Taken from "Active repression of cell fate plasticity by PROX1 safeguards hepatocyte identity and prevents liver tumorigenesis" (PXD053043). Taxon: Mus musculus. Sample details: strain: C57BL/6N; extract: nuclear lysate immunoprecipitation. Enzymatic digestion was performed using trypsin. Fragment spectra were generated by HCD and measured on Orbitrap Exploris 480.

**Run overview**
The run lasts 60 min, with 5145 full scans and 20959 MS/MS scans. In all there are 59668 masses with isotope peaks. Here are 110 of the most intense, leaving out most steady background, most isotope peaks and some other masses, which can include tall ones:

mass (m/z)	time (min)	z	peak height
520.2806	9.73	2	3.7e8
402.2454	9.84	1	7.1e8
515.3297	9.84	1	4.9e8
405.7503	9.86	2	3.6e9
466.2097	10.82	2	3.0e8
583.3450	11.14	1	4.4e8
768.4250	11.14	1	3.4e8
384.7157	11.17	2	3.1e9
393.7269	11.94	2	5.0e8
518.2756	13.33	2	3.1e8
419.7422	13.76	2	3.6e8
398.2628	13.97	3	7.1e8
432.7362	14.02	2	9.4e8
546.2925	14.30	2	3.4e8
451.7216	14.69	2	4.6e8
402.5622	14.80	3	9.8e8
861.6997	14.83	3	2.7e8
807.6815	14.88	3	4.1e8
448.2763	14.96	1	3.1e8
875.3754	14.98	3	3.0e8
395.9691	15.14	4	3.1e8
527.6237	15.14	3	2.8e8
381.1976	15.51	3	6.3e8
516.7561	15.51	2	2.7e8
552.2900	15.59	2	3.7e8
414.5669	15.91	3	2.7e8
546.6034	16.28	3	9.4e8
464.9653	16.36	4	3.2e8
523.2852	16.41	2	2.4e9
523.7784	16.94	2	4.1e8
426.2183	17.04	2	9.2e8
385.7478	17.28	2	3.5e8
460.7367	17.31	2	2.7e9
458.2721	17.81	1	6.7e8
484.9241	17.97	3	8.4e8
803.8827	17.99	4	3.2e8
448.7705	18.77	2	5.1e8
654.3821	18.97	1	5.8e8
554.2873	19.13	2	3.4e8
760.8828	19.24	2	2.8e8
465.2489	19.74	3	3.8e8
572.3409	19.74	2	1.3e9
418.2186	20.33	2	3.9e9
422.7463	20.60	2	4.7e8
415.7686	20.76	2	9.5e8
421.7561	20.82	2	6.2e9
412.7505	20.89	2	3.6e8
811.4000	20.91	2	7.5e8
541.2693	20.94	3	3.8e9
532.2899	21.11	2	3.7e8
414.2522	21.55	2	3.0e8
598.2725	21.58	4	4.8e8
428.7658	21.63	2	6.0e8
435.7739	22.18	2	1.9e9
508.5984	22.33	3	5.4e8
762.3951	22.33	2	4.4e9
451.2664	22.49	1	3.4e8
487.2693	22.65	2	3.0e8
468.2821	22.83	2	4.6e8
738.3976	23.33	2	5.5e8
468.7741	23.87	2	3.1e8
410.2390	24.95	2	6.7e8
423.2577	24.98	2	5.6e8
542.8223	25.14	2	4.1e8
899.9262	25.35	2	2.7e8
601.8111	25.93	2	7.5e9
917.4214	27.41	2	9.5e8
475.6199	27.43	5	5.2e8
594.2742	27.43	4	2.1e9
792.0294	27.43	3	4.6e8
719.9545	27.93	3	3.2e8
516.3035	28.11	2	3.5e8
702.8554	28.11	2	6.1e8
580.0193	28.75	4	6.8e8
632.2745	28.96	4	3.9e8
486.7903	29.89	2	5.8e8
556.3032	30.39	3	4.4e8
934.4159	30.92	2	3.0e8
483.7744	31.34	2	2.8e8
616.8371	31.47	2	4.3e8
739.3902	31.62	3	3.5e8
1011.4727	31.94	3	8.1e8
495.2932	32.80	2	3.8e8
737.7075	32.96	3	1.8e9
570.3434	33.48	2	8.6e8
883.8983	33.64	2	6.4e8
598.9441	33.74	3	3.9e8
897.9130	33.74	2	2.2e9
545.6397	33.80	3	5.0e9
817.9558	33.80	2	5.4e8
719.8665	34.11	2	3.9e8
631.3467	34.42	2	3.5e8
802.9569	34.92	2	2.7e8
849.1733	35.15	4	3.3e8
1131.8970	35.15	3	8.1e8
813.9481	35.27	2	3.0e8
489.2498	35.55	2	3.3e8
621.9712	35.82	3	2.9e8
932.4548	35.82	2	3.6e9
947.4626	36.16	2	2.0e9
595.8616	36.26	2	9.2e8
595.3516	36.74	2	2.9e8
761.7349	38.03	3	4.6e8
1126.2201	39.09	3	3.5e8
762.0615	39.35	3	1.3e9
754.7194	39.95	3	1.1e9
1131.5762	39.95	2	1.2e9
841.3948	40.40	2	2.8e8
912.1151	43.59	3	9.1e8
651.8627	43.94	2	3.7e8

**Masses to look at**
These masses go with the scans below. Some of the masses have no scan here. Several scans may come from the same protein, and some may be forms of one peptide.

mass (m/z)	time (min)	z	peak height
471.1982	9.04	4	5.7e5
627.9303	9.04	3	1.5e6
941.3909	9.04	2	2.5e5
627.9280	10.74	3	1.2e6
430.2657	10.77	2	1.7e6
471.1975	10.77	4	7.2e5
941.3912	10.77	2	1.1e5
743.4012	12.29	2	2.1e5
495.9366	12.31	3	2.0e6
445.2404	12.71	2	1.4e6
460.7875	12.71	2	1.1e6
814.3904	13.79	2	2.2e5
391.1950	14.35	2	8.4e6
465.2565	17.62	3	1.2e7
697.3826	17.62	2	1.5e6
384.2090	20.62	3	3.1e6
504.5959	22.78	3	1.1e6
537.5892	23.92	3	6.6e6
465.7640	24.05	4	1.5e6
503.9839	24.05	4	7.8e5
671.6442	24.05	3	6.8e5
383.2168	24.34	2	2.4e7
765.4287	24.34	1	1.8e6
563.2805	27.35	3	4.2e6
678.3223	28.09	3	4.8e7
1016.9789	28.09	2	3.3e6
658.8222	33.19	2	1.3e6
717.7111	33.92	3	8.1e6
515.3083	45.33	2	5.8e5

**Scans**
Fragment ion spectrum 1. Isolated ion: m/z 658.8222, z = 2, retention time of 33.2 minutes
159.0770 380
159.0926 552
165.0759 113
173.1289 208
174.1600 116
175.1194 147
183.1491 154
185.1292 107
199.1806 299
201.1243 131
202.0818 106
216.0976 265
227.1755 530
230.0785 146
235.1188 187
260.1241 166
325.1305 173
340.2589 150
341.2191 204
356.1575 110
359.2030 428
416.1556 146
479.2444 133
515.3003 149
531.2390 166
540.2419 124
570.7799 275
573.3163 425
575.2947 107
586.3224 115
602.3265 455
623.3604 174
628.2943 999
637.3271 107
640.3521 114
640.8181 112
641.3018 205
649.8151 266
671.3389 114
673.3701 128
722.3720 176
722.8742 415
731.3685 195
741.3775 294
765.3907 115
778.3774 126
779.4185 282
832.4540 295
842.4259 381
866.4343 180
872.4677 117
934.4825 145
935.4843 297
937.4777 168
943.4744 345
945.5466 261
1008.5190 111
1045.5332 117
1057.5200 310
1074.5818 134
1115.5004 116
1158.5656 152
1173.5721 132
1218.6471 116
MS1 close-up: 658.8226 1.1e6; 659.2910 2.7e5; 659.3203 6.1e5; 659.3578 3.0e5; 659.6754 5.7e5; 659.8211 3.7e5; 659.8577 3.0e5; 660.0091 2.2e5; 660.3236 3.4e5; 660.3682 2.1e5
Peak labels: 628.29 y5 | 842.43 y7 | 159.08 b2 | 943.47 y8 | 1057.52 y9 | 741.38 y6 | 570.78 y10-H2O++ | 649.82 p-H2O++ | 260.12 b3 | 531.24 y4 | 1158.57 y10 | 479.24 int LPHM | 671.34 b7-H2O | 356.16 b4-H2O | 575.29 b11-H2O++
Candidate peptides:
* SATNTTLPHMLM	very strong, 99%

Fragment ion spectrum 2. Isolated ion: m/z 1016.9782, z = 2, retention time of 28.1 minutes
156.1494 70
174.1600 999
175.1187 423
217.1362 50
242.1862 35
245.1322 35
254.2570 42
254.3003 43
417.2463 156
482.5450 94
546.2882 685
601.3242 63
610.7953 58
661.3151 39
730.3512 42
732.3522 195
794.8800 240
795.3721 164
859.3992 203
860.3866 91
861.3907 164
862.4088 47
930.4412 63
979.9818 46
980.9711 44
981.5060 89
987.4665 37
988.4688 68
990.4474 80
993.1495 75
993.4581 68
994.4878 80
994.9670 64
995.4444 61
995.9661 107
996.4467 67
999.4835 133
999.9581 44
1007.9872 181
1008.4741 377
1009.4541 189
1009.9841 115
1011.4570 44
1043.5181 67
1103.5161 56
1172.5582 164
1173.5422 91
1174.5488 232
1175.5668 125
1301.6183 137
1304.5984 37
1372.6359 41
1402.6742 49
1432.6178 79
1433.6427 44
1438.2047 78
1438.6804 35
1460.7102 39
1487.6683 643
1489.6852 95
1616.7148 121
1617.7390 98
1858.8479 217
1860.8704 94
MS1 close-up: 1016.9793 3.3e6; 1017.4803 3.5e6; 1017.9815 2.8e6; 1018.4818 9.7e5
Peak labels: 546.29 y4 | 1487.67 b13 | 175.12 y1 | 1008.47 p-NH3++ | 794.88 y13++ | 1174.55 y10 | 1858.85 b16 | 859.40 b7 | 732.35 y6 | 1007.99 p-H2O++ | 861.39 y7 | 1172.56 b10 | 417.25 y3 | 1301.62 b11 | 1616.71 b14 | 990.45 y8 | 1432.62 y12 | 1043.52 b9 | 930.44 b8 | 601.32 b5 | 1103.52 y9 | 217.14 a2 | 730.35 b6 | 1372.64 b12 | 661.32 y5 | 245.13 b2
Candidate peptides:
* MLAEREEALEEADELER	very strong, 99%

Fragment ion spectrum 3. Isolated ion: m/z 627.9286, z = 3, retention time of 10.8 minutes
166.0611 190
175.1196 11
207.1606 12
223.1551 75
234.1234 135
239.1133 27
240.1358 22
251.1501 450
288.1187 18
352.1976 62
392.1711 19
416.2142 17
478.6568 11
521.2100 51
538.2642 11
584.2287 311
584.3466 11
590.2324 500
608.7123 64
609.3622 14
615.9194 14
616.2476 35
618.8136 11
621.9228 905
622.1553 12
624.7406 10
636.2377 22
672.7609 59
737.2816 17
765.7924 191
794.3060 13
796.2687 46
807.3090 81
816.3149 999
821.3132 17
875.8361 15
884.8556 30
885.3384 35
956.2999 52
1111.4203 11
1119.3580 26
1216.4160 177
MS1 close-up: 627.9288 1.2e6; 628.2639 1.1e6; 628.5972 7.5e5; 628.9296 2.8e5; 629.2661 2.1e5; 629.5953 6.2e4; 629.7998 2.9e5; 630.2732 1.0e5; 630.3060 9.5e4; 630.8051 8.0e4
Peak labels: 816.31 y13++ | 621.92 p-H2O+++ | 590.23 y14+++ | 251.15 b2 | 765.79 y12++ | 1216.42 y9 | 807.31 y13-H2O++ | 223.16 a2 | 608.71 y9++ | 352.20 b3 | 672.76 y10++ | 956.30 y7 | 521.21 y4 | 796.27 y6 | 239.11 int HT | 1119.36 y8 | 636.24 y5 | 392.17 y3 | 288.12 int TGE | 416.21 int TGEK | 737.28 y11++ | 875.84 y14-H2O++ | 478.66 y7++ | 175.12 y1 | 538.26 b5
Candidate peptides:
* IHTGEKPYC(cam)C(cam)DEC(cam)GR	very strong, 99%

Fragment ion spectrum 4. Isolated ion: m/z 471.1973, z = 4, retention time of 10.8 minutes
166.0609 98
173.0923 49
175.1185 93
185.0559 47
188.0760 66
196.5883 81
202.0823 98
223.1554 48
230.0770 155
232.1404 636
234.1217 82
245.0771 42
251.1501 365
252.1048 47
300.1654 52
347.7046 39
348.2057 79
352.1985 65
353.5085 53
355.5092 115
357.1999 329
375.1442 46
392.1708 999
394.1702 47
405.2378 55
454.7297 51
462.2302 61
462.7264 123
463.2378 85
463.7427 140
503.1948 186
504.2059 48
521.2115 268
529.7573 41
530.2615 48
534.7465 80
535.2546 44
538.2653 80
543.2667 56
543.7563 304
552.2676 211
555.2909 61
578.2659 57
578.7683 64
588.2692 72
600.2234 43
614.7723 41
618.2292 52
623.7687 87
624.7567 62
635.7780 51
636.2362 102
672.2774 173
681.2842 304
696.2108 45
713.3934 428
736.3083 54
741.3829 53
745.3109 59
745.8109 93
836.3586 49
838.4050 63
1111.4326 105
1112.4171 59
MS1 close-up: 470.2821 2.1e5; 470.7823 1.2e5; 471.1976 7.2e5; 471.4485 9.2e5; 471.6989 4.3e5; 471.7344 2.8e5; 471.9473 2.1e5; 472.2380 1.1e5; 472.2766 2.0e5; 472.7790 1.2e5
The same neutral mass as scan 3, in a different charge state and at about the same time. The peaks in common include that scan's b2, b3, b5, y1, y3, y4 and y5.
Peak labels: 392.17 y3 | 232.14 y2 | 251.15 b2 | 543.76 b9++ | 681.28 b11++ | 521.21 y4 | 503.19 y4-H2O | 672.28 b11-H2O++ | 463.74 b8++ | 636.24 y5 | 745.81 b12++ | 175.12 y1 | 623.77 b10++ | 196.59 y3++ | 538.27 b5 | 534.75 b9-H2O++ | 188.08 y3-NH3++ | 352.20 b3 | 618.23 y5-H2O | 454.73 b8-H2O++ | 223.16 a2 | 252.10 y4-H2O++ | 375.14 y3-NH3 | 696.21 int PYC(cam)C(cam)D | 245.08 int DE | 614.77 b10-H2O++
Candidate peptides:
* IHTGEKPYC(cam)C(cam)DEC(cam)GR	very strong, 99%

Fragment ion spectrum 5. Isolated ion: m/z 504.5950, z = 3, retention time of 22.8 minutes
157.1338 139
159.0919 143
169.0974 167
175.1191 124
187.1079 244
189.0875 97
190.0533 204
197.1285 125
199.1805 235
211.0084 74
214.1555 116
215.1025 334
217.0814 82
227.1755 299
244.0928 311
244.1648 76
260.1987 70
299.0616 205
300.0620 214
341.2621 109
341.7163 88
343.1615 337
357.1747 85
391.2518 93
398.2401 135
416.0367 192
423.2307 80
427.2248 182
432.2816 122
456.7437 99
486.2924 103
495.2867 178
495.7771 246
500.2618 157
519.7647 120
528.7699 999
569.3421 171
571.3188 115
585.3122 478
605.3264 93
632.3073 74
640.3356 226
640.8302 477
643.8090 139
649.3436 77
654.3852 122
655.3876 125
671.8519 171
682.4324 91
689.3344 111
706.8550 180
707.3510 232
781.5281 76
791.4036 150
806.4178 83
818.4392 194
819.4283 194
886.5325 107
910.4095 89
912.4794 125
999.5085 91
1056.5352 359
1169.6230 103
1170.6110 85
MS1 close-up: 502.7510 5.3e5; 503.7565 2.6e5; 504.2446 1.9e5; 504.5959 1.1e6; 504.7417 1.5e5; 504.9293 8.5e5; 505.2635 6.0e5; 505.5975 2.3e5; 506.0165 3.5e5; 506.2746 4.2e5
Peak labels: 528.77 y10++ | 585.31 y11++ | 640.83 y12-NH3++ | 1056.54 y10 | 343.16 b3 | 215.10 b2 | 244.09 int DQ | 187.11 a2 | 707.35 y13++ isotope | 640.34 y12-H2O++ | 706.86 y13++ | 569.34 y5 | 500.26 y9++ | 912.48 y8 | 432.28 y4 | 519.76 y10-H2O++ | 1169.62 y11 | 456.74 y8++ | 682.43 y6 | 999.51 y9 | 341.72 y6++ | 357.17 int DQL | 649.34 y12++ | 260.20 y2
Candidate peptides:
* VDQLGSDDIHTALK	very strong, 99%

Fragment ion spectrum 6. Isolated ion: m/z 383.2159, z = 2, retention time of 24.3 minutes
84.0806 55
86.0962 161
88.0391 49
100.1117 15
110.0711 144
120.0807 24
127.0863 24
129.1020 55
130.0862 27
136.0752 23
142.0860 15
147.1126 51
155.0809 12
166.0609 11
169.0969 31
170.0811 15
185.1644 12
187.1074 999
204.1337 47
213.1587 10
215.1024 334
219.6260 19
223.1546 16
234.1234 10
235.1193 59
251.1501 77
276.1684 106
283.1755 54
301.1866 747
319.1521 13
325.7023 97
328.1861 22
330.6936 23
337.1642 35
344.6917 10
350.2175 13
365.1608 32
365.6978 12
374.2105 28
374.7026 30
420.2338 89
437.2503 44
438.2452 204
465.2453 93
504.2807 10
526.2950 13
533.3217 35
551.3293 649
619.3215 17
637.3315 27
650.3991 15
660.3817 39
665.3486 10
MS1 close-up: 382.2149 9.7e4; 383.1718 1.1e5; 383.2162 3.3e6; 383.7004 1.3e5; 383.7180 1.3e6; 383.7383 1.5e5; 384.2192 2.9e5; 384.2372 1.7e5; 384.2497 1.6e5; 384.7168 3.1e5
Peak labels: 187.11 a2 | 301.19 y3 | 551.33 y5 | 215.10 b2 | 438.25 y4 | 86.10 imm(L/I) | 110.07 imm(H) | 276.17 y5++ | 325.70 y6++ | 465.25 b4 | 420.23 y4-H2O | 251.15 int LH | 235.12 int HP | 129.10 y1-H2O | 84.08 imm(K-NH3) | 283.18 y3-H2O | 147.11 y1 | 88.04 a1 | 204.13 y2 | 437.25 a4 | 374.70 p-NH3++ | 374.21 p-H2O++ | 130.09 y1-NH3 | 127.09 int PG-CO | 328.19 b3 | 219.63 y4++ | 619.32 b6 | 223.15 int LH-CO | 650.40 y6 | 350.22 int VLH | 185.16 int VL-CO | 155.08 int PG | 213.16 int VL
Candidate peptides:
* DVLHPGK	very strong, 99%

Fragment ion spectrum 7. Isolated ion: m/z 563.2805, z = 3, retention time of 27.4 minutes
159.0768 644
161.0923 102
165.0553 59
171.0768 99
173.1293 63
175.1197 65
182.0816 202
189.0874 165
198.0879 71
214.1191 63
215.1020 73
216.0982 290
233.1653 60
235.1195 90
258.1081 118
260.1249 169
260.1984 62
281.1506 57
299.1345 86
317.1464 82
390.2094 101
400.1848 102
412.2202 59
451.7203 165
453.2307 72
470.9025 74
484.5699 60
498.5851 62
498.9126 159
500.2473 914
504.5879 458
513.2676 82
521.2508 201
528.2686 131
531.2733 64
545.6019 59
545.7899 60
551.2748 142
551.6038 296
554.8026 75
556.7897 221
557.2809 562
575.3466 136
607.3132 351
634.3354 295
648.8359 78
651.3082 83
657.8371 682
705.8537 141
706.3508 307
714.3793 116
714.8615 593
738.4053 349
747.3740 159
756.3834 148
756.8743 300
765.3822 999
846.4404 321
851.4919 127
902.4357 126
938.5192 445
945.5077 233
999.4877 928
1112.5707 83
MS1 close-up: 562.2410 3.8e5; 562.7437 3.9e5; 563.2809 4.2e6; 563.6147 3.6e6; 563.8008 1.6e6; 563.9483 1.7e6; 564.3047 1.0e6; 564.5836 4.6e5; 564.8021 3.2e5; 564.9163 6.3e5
Compared with scan 1, the neutral mass is about 371.19 Da heavier. The peaks in common include scan 1's b2 and b3. Shifted by that mass: that scan's y4 to 902.44 (y7 here), y5 to 999.49 (y8 here), y6 to 1112.57 (y9 here).
Peak labels: 765.38 y6 | 999.49 y8 | 500.25 y8++ | 657.84 y11++ | 159.08 b2 | 714.86 y12++ | 557.28 p-H2O+++ | 607.31 y10++ | 706.35 y12-NH3++ | 756.87 y13-NH3++ | 634.34 y5 | 216.10 int TN | 556.79 y9++ | 521.25 y4 | 260.12 b3 | 451.72 y7++ | 756.38 y13-H2O++ | 705.85 y12-H2O++ | 902.44 y7 | 390.21 y3 | 235.12 int PH | 299.13 int TNT-H2O | 1112.57 y9 | 317.15 int TNT | 648.84 y11-H2O++ | 453.23 b9-H2O++ | 198.09 int TN-H2O | 175.12 y1
Candidate peptides:
* SATNTTLPHMLMSQR	very strong, 99%

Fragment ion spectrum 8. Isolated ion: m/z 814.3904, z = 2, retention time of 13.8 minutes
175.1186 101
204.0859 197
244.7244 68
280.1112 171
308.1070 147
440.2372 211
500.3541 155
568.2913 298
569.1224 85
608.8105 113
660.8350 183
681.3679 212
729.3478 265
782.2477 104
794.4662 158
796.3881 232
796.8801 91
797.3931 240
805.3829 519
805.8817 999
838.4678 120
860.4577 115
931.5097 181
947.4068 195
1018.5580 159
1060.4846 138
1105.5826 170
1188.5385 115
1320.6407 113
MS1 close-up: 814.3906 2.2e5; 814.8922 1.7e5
Peak labels: 805.88 p-NH3++ | 805.38 p-H2O++ | 568.29 y4 | 681.37 y5 | 440.24 y3 | 947.41 b8 | 660.84 y11++ | 931.51 y7 | 280.11 a2 | 1105.58 y9 | 1018.56 y8 | 794.47 y6 | 308.11 b2 | 1060.48 b9 | 1188.54 b10 | 608.81 y10-NH3++ | 175.12 y1
Candidate peptides:
* C(cam)FSQSSHLIQHQR	very strong, 99%

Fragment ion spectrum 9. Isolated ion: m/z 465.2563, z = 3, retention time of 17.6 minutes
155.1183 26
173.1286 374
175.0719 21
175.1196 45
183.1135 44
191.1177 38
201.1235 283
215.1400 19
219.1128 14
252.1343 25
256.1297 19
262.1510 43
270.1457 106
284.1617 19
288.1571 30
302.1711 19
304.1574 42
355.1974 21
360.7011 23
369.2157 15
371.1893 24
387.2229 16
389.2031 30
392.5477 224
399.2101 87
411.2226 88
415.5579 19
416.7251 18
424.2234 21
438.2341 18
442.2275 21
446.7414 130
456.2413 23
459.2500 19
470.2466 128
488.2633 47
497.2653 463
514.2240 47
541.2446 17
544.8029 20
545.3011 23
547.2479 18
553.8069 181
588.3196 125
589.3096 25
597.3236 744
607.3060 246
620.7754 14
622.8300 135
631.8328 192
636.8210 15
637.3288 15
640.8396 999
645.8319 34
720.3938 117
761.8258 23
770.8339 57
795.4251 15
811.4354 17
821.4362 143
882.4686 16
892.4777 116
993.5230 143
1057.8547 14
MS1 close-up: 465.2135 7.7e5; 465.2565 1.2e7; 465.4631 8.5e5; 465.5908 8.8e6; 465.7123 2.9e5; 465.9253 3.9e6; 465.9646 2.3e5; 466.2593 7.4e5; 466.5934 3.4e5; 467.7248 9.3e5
Peak labels: 640.84 y12++ | 597.32 y11++ | 497.27 y9++ | 173.13 a2 | 201.12 b2 | 607.31 y5 | 631.83 y12-H2O++ | 553.81 y10++ | 993.52 y9 | 821.44 y7 | 446.74 y8++ | 470.25 y4 | 588.32 y11-H2O++ | 720.39 y6 | 892.48 y8 | 270.15 b3-H2O | 411.22 y7++ | 399.21 y3 | 488.26 y9-H2O++ | 175.12 y1 | 183.11 b2-H2O | 262.15 y2 | 304.16 y5++ | 389.20 int SSLT | 288.16 b3 | 360.70 y6++ | 545.30 y10-H2O++ isotope | 175.07 int SS | 544.80 y10-H2O++ | 459.25 p-H2O+++ | 215.14 int LT | 284.16 int SLT-H2O | 302.17 int SLT | 387.22 int LTAT
Candidate peptides:
* ISSLTATLHAHSR	very strong, 99%

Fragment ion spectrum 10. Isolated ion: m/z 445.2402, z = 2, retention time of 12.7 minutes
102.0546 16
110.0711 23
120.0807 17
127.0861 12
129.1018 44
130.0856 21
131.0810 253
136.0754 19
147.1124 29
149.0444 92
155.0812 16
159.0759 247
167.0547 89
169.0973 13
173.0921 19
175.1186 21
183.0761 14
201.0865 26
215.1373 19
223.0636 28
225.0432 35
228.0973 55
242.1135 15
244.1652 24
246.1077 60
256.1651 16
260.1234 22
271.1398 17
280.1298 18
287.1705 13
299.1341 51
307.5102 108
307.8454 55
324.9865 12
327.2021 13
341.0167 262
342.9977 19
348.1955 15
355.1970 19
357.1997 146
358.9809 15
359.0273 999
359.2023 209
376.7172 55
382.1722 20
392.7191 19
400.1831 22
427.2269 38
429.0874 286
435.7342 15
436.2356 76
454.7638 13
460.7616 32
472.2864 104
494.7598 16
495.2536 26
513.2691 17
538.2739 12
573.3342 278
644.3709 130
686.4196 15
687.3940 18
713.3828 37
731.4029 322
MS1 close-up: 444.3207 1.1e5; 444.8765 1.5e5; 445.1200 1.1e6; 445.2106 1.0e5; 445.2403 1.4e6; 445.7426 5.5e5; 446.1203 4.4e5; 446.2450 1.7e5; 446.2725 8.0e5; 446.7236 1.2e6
Peak labels: 731.40 y7 | 573.33 y5 | 131.08 a2 | 159.08 b2 | 359.20 y3 | 357.20 y7-H2O++ | 644.37 y6 | 472.29 y4 | 436.24 p-H2O++ | 246.11 b3 | 228.10 b3-H2O | 299.13 b4-H2O | 400.18 b5-H2O | 260.12 int SAT | 175.12 y1 | 392.72 y8-H2O++ | 173.09 int AT | 215.14 int TL | 513.27 b6-H2O | 155.08 int AT-H2O | 242.11 int SAT-H2O | 287.17 y5++
Candidate peptides:
* SASATLPSR	very strong, 99%

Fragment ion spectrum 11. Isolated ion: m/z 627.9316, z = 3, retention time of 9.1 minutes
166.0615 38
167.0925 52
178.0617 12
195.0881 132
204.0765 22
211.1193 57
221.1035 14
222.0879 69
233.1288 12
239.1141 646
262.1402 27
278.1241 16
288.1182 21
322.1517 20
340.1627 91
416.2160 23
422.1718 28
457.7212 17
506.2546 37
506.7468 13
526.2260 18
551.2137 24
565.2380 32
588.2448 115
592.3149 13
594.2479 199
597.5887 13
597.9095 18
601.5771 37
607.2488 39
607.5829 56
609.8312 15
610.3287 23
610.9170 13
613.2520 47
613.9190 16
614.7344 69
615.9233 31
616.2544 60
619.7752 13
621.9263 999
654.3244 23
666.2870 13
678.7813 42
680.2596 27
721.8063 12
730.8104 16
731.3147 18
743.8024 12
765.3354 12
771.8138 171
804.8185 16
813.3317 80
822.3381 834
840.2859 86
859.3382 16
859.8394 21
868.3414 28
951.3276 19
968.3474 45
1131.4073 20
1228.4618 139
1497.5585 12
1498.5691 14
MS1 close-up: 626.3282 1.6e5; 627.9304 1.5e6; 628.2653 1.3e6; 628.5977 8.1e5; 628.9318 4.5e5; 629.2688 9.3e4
Peak labels: 621.93 p-H2O+++ | 822.34 y13++ | 239.11 b2 | 594.25 y14+++ | 771.81 y12++ | 1228.46 y9 | 340.16 b3 | 840.29 y6 | 813.33 y13-H2O++ | 614.73 y9++ | 211.12 a2 | 968.35 y7 | 678.78 y10++ | 868.34 b14++ | 422.17 y3 | 262.14 y2 | 680.26 y5 | 551.21 y4 | 654.32 b6 | 416.22 int TGEK | 859.84 b14-H2O++ isotope | 288.12 int TGE | 322.15 b3-H2O | 1131.41 y8 | 951.33 y7-NH3 | 526.23 b5 | 731.31 b12++ isotope | 457.72 b8++ | 730.81 b12++ | 859.34 b14-H2O++ | 221.10 b2-H2O | 666.29 b11++ | 721.81 b12-H2O++
Candidate peptides:
* THTGEKPYQC(cam)EEC(cam)DK	very strong, 99%

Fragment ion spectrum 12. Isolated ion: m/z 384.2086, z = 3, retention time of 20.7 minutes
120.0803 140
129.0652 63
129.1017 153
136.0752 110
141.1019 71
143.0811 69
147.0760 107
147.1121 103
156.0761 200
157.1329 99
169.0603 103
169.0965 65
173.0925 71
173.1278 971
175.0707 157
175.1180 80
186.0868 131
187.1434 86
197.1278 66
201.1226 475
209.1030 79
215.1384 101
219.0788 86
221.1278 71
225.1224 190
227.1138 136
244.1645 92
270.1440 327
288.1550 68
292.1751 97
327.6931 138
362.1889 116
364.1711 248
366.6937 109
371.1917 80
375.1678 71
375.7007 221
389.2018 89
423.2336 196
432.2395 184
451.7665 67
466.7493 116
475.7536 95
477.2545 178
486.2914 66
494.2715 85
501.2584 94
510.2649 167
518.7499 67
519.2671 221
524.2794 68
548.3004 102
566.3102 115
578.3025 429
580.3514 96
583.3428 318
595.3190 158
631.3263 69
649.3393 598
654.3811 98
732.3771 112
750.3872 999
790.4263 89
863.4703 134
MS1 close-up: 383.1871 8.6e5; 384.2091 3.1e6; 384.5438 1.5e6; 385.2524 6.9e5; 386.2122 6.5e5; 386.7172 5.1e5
Compared with scan 9, the neutral mass is about 243.14 Da lighter. The peaks in common include that scan's b2 and b3. Moved by the same mass: scan 9's y5 to 364.17 (y3 here), y6 to 477.25 (y4 here), y7 to 578.30 (y5 here), y8 to 649.34 (y6 here), y9 to 750.39 (y7 here).
Peak labels: 750.39 y7 | 173.13 a2 | 649.34 y6 | 201.12 b2 | 578.30 y5 | 270.14 b3-H2O | 364.17 y3 | 375.70 y7++ | 519.27 y10++ | 156.08 y1 | 423.23 y8-H2O++ | 432.24 y8++ | 477.25 y4 | 510.26 y10-H2O++ | 175.07 int SS | 227.11 y2 | 863.47 y8 | 466.75 y9-H2O++ | 732.38 y7-H2O | 366.69 y7-H2O++ | 147.08 int SS-CO | 215.14 int LT | 475.75 y9++ | 389.20 int SSLT | 187.14 int LT-CO | 209.10 y2-H2O | 173.09 int TA | 631.33 y6-H2O | 288.16 b3 | 197.13 int LT-H2O
Candidate peptides:
* ISSLTATLHAH	strong, 90%

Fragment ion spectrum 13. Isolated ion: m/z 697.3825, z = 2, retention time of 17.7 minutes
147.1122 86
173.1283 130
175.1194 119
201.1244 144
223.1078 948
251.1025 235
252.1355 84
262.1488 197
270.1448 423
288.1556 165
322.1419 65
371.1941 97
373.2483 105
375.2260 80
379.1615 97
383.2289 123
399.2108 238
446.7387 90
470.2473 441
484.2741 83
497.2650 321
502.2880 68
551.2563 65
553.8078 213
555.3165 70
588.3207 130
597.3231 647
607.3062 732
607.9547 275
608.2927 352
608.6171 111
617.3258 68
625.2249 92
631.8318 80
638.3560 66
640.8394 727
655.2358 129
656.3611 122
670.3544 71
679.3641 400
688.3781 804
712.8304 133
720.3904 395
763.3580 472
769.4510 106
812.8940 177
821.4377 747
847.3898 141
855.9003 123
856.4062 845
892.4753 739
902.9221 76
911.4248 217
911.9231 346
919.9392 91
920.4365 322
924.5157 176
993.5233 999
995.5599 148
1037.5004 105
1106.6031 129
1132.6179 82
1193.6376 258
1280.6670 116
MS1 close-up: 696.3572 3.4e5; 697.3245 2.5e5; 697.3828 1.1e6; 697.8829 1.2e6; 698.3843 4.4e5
Same neutral mass as scan 9, at another charge and at about the same time. Recurring here: scan 9's y7, y8, y8++, y9, y9++, y10++, y11++ and y12++.
Peak labels: 993.52 y9 | 688.38 p-H2O++ | 821.44 y7 | 892.48 y8 | 607.31 y5 | 640.84 y12++ | 597.32 y11++ | 470.25 y4 | 270.14 b3-H2O | 720.39 y6 | 497.27 y9++ | 1193.64 y11 | 399.21 y3 | 553.81 y10++ | 262.15 y2 | 924.52 b9 | 288.16 b3 | 995.56 b10 | 201.12 b2 | 173.13 a2 | 588.32 y11-H2O++ | 1106.60 y10 | 383.23 b4-H2O | 656.36 b7-H2O | 175.12 y1 | 1280.67 y12 | 769.45 b8-H2O | 446.74 y8++ | 484.27 b5-H2O | 1132.62 b11 | 631.83 y12-H2O++ | 555.32 b6-H2O | 502.29 b5
Candidate peptides:
* ISSLTATLHAHSR	very strong, 99%
Apparently also in the isolation window: SYQSVTC(cam)QVTHEGHTVEK, 3+, precursor 697.33. Ions: 147.11 y1 | 251.10 b2 | 375.23 y3 | 379.16 b3 | 670.35 y6 | 1037.50 y9

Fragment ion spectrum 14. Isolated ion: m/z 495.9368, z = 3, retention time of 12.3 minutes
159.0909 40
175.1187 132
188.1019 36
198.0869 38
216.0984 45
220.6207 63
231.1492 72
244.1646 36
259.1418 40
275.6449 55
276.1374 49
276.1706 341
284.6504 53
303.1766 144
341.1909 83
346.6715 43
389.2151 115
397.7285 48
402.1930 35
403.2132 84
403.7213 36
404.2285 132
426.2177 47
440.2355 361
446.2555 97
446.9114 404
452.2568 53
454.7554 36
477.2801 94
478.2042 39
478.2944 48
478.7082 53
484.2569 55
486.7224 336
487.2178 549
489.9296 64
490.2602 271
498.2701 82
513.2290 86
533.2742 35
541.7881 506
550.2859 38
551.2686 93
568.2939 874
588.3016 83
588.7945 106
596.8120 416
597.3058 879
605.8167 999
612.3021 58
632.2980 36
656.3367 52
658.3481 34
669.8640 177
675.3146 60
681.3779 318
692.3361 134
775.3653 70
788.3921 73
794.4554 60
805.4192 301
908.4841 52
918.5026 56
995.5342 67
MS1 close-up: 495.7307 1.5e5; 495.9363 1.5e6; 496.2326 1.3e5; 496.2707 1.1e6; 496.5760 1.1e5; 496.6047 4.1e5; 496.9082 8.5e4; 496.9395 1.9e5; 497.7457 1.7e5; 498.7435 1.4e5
Peak labels: 605.82 y10++ | 597.31 y10-NH3++ | 568.29 y4 | 541.79 y9++ | 596.81 y10-H2O++ | 446.91 y11+++ | 440.24 y3 | 276.17 b2 | 681.38 y5 | 805.42 b7 | 490.26 p-NH3+++ | 669.86 y11++ | 303.18 y2 | 692.34 b6 | 175.12 y1 | 404.23 b3 | 551.27 y4-NH3 | 403.21 b7++ | 341.19 y5++ | 498.27 y8++ | 788.39 b7-NH3 | 995.53 y8 | 489.93 p-H2O+++ | 220.62 y3++ | 794.46 y6 | 675.31 b6-NH3 | 918.50 b8 | 284.65 y4++ | 656.34 b11++ | 276.14 y4-NH3++ | 216.10 int QS | 346.67 b6++ | 259.14 b2-NH3 | 550.29 y4-H2O | 198.09 int QS-H2O | 454.76 y7++ | 188.10 int QS-CO | 533.27 y9-NH3++
Candidate peptides:
* FKQSSNLIQHQR	very strong, 99%

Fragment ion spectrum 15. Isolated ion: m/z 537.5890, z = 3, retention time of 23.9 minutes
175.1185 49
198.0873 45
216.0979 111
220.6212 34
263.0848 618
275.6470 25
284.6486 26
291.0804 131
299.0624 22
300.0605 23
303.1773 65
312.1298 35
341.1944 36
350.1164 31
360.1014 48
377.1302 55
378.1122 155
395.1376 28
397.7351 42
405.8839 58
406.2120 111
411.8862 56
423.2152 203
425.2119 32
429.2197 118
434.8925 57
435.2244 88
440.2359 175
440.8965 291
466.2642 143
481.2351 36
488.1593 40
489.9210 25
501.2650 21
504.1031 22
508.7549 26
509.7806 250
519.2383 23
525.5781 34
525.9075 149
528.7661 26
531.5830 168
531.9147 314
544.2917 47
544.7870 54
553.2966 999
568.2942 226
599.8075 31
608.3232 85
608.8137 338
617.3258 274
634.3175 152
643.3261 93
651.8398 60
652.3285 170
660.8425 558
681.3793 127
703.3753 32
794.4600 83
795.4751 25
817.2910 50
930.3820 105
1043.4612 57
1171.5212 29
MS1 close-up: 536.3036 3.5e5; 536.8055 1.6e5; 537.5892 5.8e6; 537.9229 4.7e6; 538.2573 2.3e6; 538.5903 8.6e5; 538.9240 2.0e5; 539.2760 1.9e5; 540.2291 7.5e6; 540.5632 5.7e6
Against scan 8, this peptide measures about 17.02 Da lighter. Shared peaks include scan 8's y1, y3, y4, y5, y6 and y11++. Moved by the same mass: scan 8's b2 to 291.08, b8 to 930.38, b9 to 1043.46, b10 to 1171.52.
Peak labels: 553.30 y9++ | 263.08 a2 | 660.84 y11++ | 608.81 y10-NH3++ | 531.91 p-NH3+++ | 440.90 y11+++ | 617.33 y10++ | 509.78 y8++ | 568.29 y4 | 440.24 y3 | 652.33 y11-NH3++ | 531.58 p-H2O+++ | 378.11 b3 | 466.26 y7++ | 291.08 b2 | 681.38 y5 | 216.10 int SQ | 930.38 b8 | 608.32 y10-H2O++ | 794.46 y6 | 303.18 y2 | 651.84 y11-H2O++ | 1043.46 b9 | 411.89 y10+++ | 544.79 y9-NH3++ | 817.29 b7 | 175.12 y1 | 360.10 b3-H2O | 544.29 y9-H2O++ | 198.09 int SQ-H2O | 397.74 y6++ | 488.16 b4-H2O | 341.19 y5++ | 312.13 int SSH | 220.62 y3++ | 425.21 int SSHL | 350.12 a3 | 1171.52 b10 | 284.65 y4++ | 489.92 y12+++ | 501.27 y8-NH3++
Candidate peptides:
* C(pyrocam)FSQSSHLIQHQR	moderate, 75%

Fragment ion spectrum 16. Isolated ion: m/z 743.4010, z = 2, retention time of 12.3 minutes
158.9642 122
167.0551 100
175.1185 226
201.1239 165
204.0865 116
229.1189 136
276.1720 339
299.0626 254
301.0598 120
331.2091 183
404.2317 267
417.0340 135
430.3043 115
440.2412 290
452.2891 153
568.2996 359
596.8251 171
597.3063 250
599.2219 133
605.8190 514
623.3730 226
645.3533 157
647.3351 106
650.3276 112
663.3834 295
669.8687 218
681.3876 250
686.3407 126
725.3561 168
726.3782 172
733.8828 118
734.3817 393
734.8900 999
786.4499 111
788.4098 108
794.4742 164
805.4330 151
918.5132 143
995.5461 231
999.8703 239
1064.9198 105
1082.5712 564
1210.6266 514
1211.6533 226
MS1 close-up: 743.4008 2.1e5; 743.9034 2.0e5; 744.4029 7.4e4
Same neutral mass as scan 14, in a different charge state and at about the same time. Recurring here: scan 14's y1, y3, y4, y5, y6, y8, y10++ and y11++.
Peak labels: 734.89 p-NH3++ | 1082.57 y9 | 605.82 y10++ | 1210.63 y10 | 734.38 p-H2O++ | 568.30 y4 | 276.17 b2 | 440.24 y3 | 404.23 b3 | 681.39 y5 | 597.31 y10-NH3++ | 995.55 y8 | 175.12 y1 | 669.87 y11++ | 596.83 y10-H2O++ | 794.47 y6 | 805.43 b7 | 918.51 b8 | 788.41 b7-NH3 | 647.34 b11-H2O++
Candidate peptides:
* FKQSSNLIQHQR	very strong, 99%

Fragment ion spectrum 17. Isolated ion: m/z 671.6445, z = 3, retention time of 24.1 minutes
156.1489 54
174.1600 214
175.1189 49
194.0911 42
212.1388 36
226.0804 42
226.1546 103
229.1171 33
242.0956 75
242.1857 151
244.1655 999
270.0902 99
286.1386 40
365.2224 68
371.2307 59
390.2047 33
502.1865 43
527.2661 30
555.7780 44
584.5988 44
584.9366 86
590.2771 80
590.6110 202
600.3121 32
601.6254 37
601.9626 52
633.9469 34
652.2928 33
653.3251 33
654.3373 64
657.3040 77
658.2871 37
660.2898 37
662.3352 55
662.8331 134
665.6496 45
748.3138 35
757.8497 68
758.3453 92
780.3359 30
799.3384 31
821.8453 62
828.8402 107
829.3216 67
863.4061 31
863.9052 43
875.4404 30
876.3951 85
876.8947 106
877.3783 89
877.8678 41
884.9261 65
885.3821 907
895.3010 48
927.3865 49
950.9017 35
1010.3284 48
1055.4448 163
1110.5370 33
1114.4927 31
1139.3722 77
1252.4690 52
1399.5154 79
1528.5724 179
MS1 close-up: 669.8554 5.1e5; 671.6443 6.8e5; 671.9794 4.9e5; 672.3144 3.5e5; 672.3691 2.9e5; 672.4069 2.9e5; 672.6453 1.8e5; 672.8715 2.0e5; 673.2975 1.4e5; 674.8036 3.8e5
Peak labels: 244.17 y2 | 885.38 b14++ | 242.19 b2 | 226.15 y2-H2O | 821.85 y13++ | 371.23 b3 | 502.19 int DDDR | 877.87 y14-NH3++ | 748.31 y12++ | 633.95 y15+++ | 390.20 int EFL | 875.44 b7
Candidate peptides:
* LKEFLEDYDDDRDDPK	strong, 90%

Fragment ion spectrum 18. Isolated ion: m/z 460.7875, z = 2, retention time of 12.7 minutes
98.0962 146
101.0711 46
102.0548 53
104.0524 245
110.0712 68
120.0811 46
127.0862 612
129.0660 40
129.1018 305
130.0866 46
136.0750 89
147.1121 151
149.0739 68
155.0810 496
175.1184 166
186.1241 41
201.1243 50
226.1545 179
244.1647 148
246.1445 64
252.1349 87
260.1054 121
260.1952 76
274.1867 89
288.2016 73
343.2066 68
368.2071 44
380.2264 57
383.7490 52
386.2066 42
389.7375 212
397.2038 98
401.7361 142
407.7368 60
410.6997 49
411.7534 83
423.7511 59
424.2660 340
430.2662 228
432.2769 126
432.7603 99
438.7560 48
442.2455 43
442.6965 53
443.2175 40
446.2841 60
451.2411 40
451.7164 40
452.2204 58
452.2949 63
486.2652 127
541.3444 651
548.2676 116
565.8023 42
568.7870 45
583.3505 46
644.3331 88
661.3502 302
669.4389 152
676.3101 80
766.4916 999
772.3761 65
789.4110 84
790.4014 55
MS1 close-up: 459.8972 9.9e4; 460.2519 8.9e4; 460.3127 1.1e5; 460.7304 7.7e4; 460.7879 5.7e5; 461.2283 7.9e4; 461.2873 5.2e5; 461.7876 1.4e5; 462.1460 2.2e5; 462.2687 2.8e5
Peak labels: 766.49 y7 | 541.34 y5 | 127.09 a2 | 155.08 b2 | 226.15 int PK | 175.12 y1 | 669.44 y6 | 432.28 y8++ | 274.19 y2 | 252.13 b3 | 380.23 b4 | 383.75 y7++
Candidate peptides:
* GPPKPGIVR	very strong, 98%

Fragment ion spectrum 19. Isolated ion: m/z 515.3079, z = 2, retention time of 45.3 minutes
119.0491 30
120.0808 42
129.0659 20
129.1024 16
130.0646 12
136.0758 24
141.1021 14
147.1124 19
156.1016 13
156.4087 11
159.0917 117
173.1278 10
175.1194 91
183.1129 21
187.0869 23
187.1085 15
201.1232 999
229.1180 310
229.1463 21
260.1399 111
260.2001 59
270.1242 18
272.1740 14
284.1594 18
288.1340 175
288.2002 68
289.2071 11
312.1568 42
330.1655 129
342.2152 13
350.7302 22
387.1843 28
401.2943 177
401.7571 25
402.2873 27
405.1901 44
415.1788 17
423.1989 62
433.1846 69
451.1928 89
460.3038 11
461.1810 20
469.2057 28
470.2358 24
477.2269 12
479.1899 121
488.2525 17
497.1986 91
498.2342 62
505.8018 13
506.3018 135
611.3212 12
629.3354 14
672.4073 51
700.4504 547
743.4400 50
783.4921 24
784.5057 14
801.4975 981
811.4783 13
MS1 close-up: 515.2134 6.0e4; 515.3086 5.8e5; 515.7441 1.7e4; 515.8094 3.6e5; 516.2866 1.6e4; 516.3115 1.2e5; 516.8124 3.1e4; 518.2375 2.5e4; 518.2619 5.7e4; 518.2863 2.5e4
Peak labels: 201.12 a2 | 801.50 y6 | 700.45 y5 | 229.12 b2 | 401.29 y3 | 288.13 int TW | 506.30 p-H2O++ | 330.17 b3 | 159.09 imm(W) | 260.14 int TW-CO | 175.12 y1 | 288.20 y2 | 498.23 b4-H2O | 312.16 b3-H2O | 783.49 y6-H2O | 350.73 y5++ | 270.12 int TW-H2O | 629.34 b5 | 342.22 y5-NH3++ | 611.32 b5-H2O
Candidate peptides:
* DITWILLR	strong, 90%

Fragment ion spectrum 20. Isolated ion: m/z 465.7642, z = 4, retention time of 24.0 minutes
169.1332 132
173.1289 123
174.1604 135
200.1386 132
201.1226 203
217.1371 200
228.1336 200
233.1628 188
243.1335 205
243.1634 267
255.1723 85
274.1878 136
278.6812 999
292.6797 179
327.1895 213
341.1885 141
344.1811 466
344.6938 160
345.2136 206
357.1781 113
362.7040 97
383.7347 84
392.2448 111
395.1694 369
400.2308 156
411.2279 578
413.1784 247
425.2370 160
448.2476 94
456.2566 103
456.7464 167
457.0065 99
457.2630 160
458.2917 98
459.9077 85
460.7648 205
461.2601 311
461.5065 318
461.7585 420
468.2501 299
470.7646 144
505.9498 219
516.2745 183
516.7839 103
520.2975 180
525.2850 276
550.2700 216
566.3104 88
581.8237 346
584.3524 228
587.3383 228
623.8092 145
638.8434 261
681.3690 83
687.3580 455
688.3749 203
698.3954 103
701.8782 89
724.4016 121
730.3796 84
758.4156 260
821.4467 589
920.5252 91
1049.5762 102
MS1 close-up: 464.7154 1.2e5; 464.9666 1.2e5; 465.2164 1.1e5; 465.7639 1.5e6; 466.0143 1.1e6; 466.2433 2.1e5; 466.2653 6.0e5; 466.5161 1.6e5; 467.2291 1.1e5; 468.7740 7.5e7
Peak labels: 821.45 y7 | 411.23 y7++ | 461.76 b8-H2O++ | 581.82 y10++ | 461.51 p-NH3++++ | 461.26 p-H2O++++ | 468.25 b12+++ | 525.29 y9++ | 638.84 y11++ | 758.42 b13++ | 584.35 b5 | 587.34 y5 | 505.95 b13+++ | 345.21 y3 | 243.13 int LE | 460.76 y8++ | 228.13 int NL | 516.27 y9-H2O++ | 520.30 b9++ | 292.68 b5++ | 425.24 b11+++ | 400.23 b3 | 470.76 b8++ | 341.19 b6-NH3++ | 200.14 int NL-CO | 724.40 y6 | 357.18 int NLE | 698.40 b6 | 1049.58 y9 | 458.29 y4 | 362.70 y6++ | 920.53 y8 | 701.88 b12++ | 681.37 b6-NH3
Candidate peptides:
* RKDLANLEVPHELPTK	very strong, 99%

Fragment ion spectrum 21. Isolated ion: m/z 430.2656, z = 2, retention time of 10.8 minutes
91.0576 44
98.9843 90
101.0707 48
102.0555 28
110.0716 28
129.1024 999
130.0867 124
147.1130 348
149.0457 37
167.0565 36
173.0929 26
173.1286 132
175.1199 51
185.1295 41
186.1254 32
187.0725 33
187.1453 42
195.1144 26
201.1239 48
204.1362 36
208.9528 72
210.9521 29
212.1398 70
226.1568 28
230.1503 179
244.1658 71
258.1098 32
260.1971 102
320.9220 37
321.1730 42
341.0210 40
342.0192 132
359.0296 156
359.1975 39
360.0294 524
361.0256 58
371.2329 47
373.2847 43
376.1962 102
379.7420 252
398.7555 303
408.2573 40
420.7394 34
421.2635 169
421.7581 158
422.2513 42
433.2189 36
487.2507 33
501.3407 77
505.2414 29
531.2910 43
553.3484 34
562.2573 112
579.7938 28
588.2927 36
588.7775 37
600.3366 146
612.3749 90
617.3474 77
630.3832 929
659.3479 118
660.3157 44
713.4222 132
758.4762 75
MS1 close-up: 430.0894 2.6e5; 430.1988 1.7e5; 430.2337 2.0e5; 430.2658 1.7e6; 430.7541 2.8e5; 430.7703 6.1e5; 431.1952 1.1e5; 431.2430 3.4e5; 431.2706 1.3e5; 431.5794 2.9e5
Peak labels: 129.10 y1-H2O | 630.38 y5 | 147.11 y1 | 379.74 y6++ | 230.15 b2 | 421.26 p-H2O++ | 421.76 p-NH3++ | 600.34 b5 | 713.42 b6 | 130.09 y1-NH3 | 260.20 y2 | 612.37 y5-H2O | 501.34 y4 | 758.48 y6 | 212.14 b2-H2O | 101.07 imm(Q) | 371.23 y6-NH3++ | 373.28 y3 | 359.20 b3 | 487.25 b4 | 258.11 int EQ | 102.06 imm(E)
Candidate peptides:
* TKEQILK	very strong, 99%

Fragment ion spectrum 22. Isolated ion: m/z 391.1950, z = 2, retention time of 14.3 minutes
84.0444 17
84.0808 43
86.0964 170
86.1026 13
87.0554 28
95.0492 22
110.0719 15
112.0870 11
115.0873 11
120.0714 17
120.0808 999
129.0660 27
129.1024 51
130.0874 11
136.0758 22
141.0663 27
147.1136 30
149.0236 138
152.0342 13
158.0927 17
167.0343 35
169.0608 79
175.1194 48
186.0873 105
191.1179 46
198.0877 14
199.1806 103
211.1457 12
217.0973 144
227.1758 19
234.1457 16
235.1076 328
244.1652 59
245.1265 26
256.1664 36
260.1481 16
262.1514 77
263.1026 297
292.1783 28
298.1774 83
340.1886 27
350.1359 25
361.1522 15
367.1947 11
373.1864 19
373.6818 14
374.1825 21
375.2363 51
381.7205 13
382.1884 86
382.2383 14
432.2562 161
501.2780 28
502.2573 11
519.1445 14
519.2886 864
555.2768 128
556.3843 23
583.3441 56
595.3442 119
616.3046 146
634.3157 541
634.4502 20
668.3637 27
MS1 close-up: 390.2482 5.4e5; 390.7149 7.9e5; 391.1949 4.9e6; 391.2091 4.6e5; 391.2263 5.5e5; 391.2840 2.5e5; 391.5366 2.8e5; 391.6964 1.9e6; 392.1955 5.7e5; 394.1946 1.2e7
Peak labels: 120.08 imm(F) | 519.29 y5 | 634.32 y6 | 235.11 a2 | 263.10 b2 | 86.10 imm(L/I) | 432.26 y4 | 616.30 y6-H2O | 382.19 p-H2O++ | 262.15 y2 | 375.24 y3 | 175.12 y1 | 501.28 y5-H2O | 245.13 y2-NH3 | 350.14 b3 | 158.09 y1-NH3 | 260.15 y5++ | 112.09 imm(R-NH3) | 502.26 y5-NH3
Candidate peptides:
* FDSGLSR	very strong, 99%

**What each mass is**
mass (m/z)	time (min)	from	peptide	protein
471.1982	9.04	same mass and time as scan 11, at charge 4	THTGEKPYQC(cam)EEC(cam)DK	Znf22
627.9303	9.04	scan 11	THTGEKPYQC(cam)EEC(cam)DK	Znf22
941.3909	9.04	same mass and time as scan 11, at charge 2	THTGEKPYQC(cam)EEC(cam)DK	Znf22
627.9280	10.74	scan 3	IHTGEKPYC(cam)C(cam)DEC(cam)GR	Znf22
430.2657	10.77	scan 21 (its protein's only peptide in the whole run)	TKEQILK	Gps2 (or a close relative) (rests on one peptide)
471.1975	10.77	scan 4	IHTGEKPYC(cam)C(cam)DEC(cam)GR	Znf22
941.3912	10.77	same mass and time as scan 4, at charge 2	IHTGEKPYC(cam)C(cam)DEC(cam)GR	Znf22
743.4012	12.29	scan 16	FKQSSNLIQHQR	Znf22
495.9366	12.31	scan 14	FKQSSNLIQHQR	Znf22
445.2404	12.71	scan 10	SASATLPSR	Riox1
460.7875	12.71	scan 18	GPPKPGIVR	Gatad2b
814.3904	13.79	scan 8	C(cam)FSQSSHLIQHQR	Znf22
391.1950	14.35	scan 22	FDSGLSR	Znf22
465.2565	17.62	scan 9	ISSLTATLHAHSR	Nol12
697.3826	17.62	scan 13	ISSLTATLHAHSR	Nol12
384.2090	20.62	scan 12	ISSLTATLHAH	Nol12
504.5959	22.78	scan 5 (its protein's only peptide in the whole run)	VDQLGSDDIHTALK	Arid5b (rests on one peptide)
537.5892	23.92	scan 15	C(pyrocam)FSQSSHLIQHQR (uncertain)	Znf22, if the peptide is right
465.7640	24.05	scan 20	RKDLANLEVPHELPTK	Gatad2b
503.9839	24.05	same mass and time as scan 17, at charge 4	LKEFLEDYDDDRDDPK	Rbm25
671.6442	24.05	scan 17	LKEFLEDYDDDRDDPK	Rbm25
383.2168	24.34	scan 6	DVLHPGK	Rps24
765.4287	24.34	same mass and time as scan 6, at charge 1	DVLHPGK	Rps24
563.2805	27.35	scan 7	SATNTTLPHMLMSQR	Gatad2b
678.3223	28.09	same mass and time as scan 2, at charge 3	MLAEREEALEEADELER	Nol12
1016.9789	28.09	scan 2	MLAEREEALEEADELER	Nol12
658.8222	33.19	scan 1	SATNTTLPHMLM	Gatad2b
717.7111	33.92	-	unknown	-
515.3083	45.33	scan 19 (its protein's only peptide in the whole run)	DITWILLR	Flt1 (rests on one peptide)

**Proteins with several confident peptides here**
- Scans 1, 7, 18 and 20: 4 peptides of Transcriptional repressor p66-beta (Gatad2b, Q8VHR5). These scans cover residues 51-66, 251-265 and 279-287 of its 594 residues.
- Scans 2, 9, 12 and 13: 3 peptides of Nucleolar protein 12 (Nol12, Q8BG17). These scans cover residues 72-88 and 163-175 of its 217 residues.
- Scans 3, 4, 8, 11, 14, 16 and 22: 5 peptides of Zinc finger protein 22 (Znf22, Q9ERU3). These scans cover residues 39-45 and 120-174 of its 237 residues. Scan 15 may belong here too.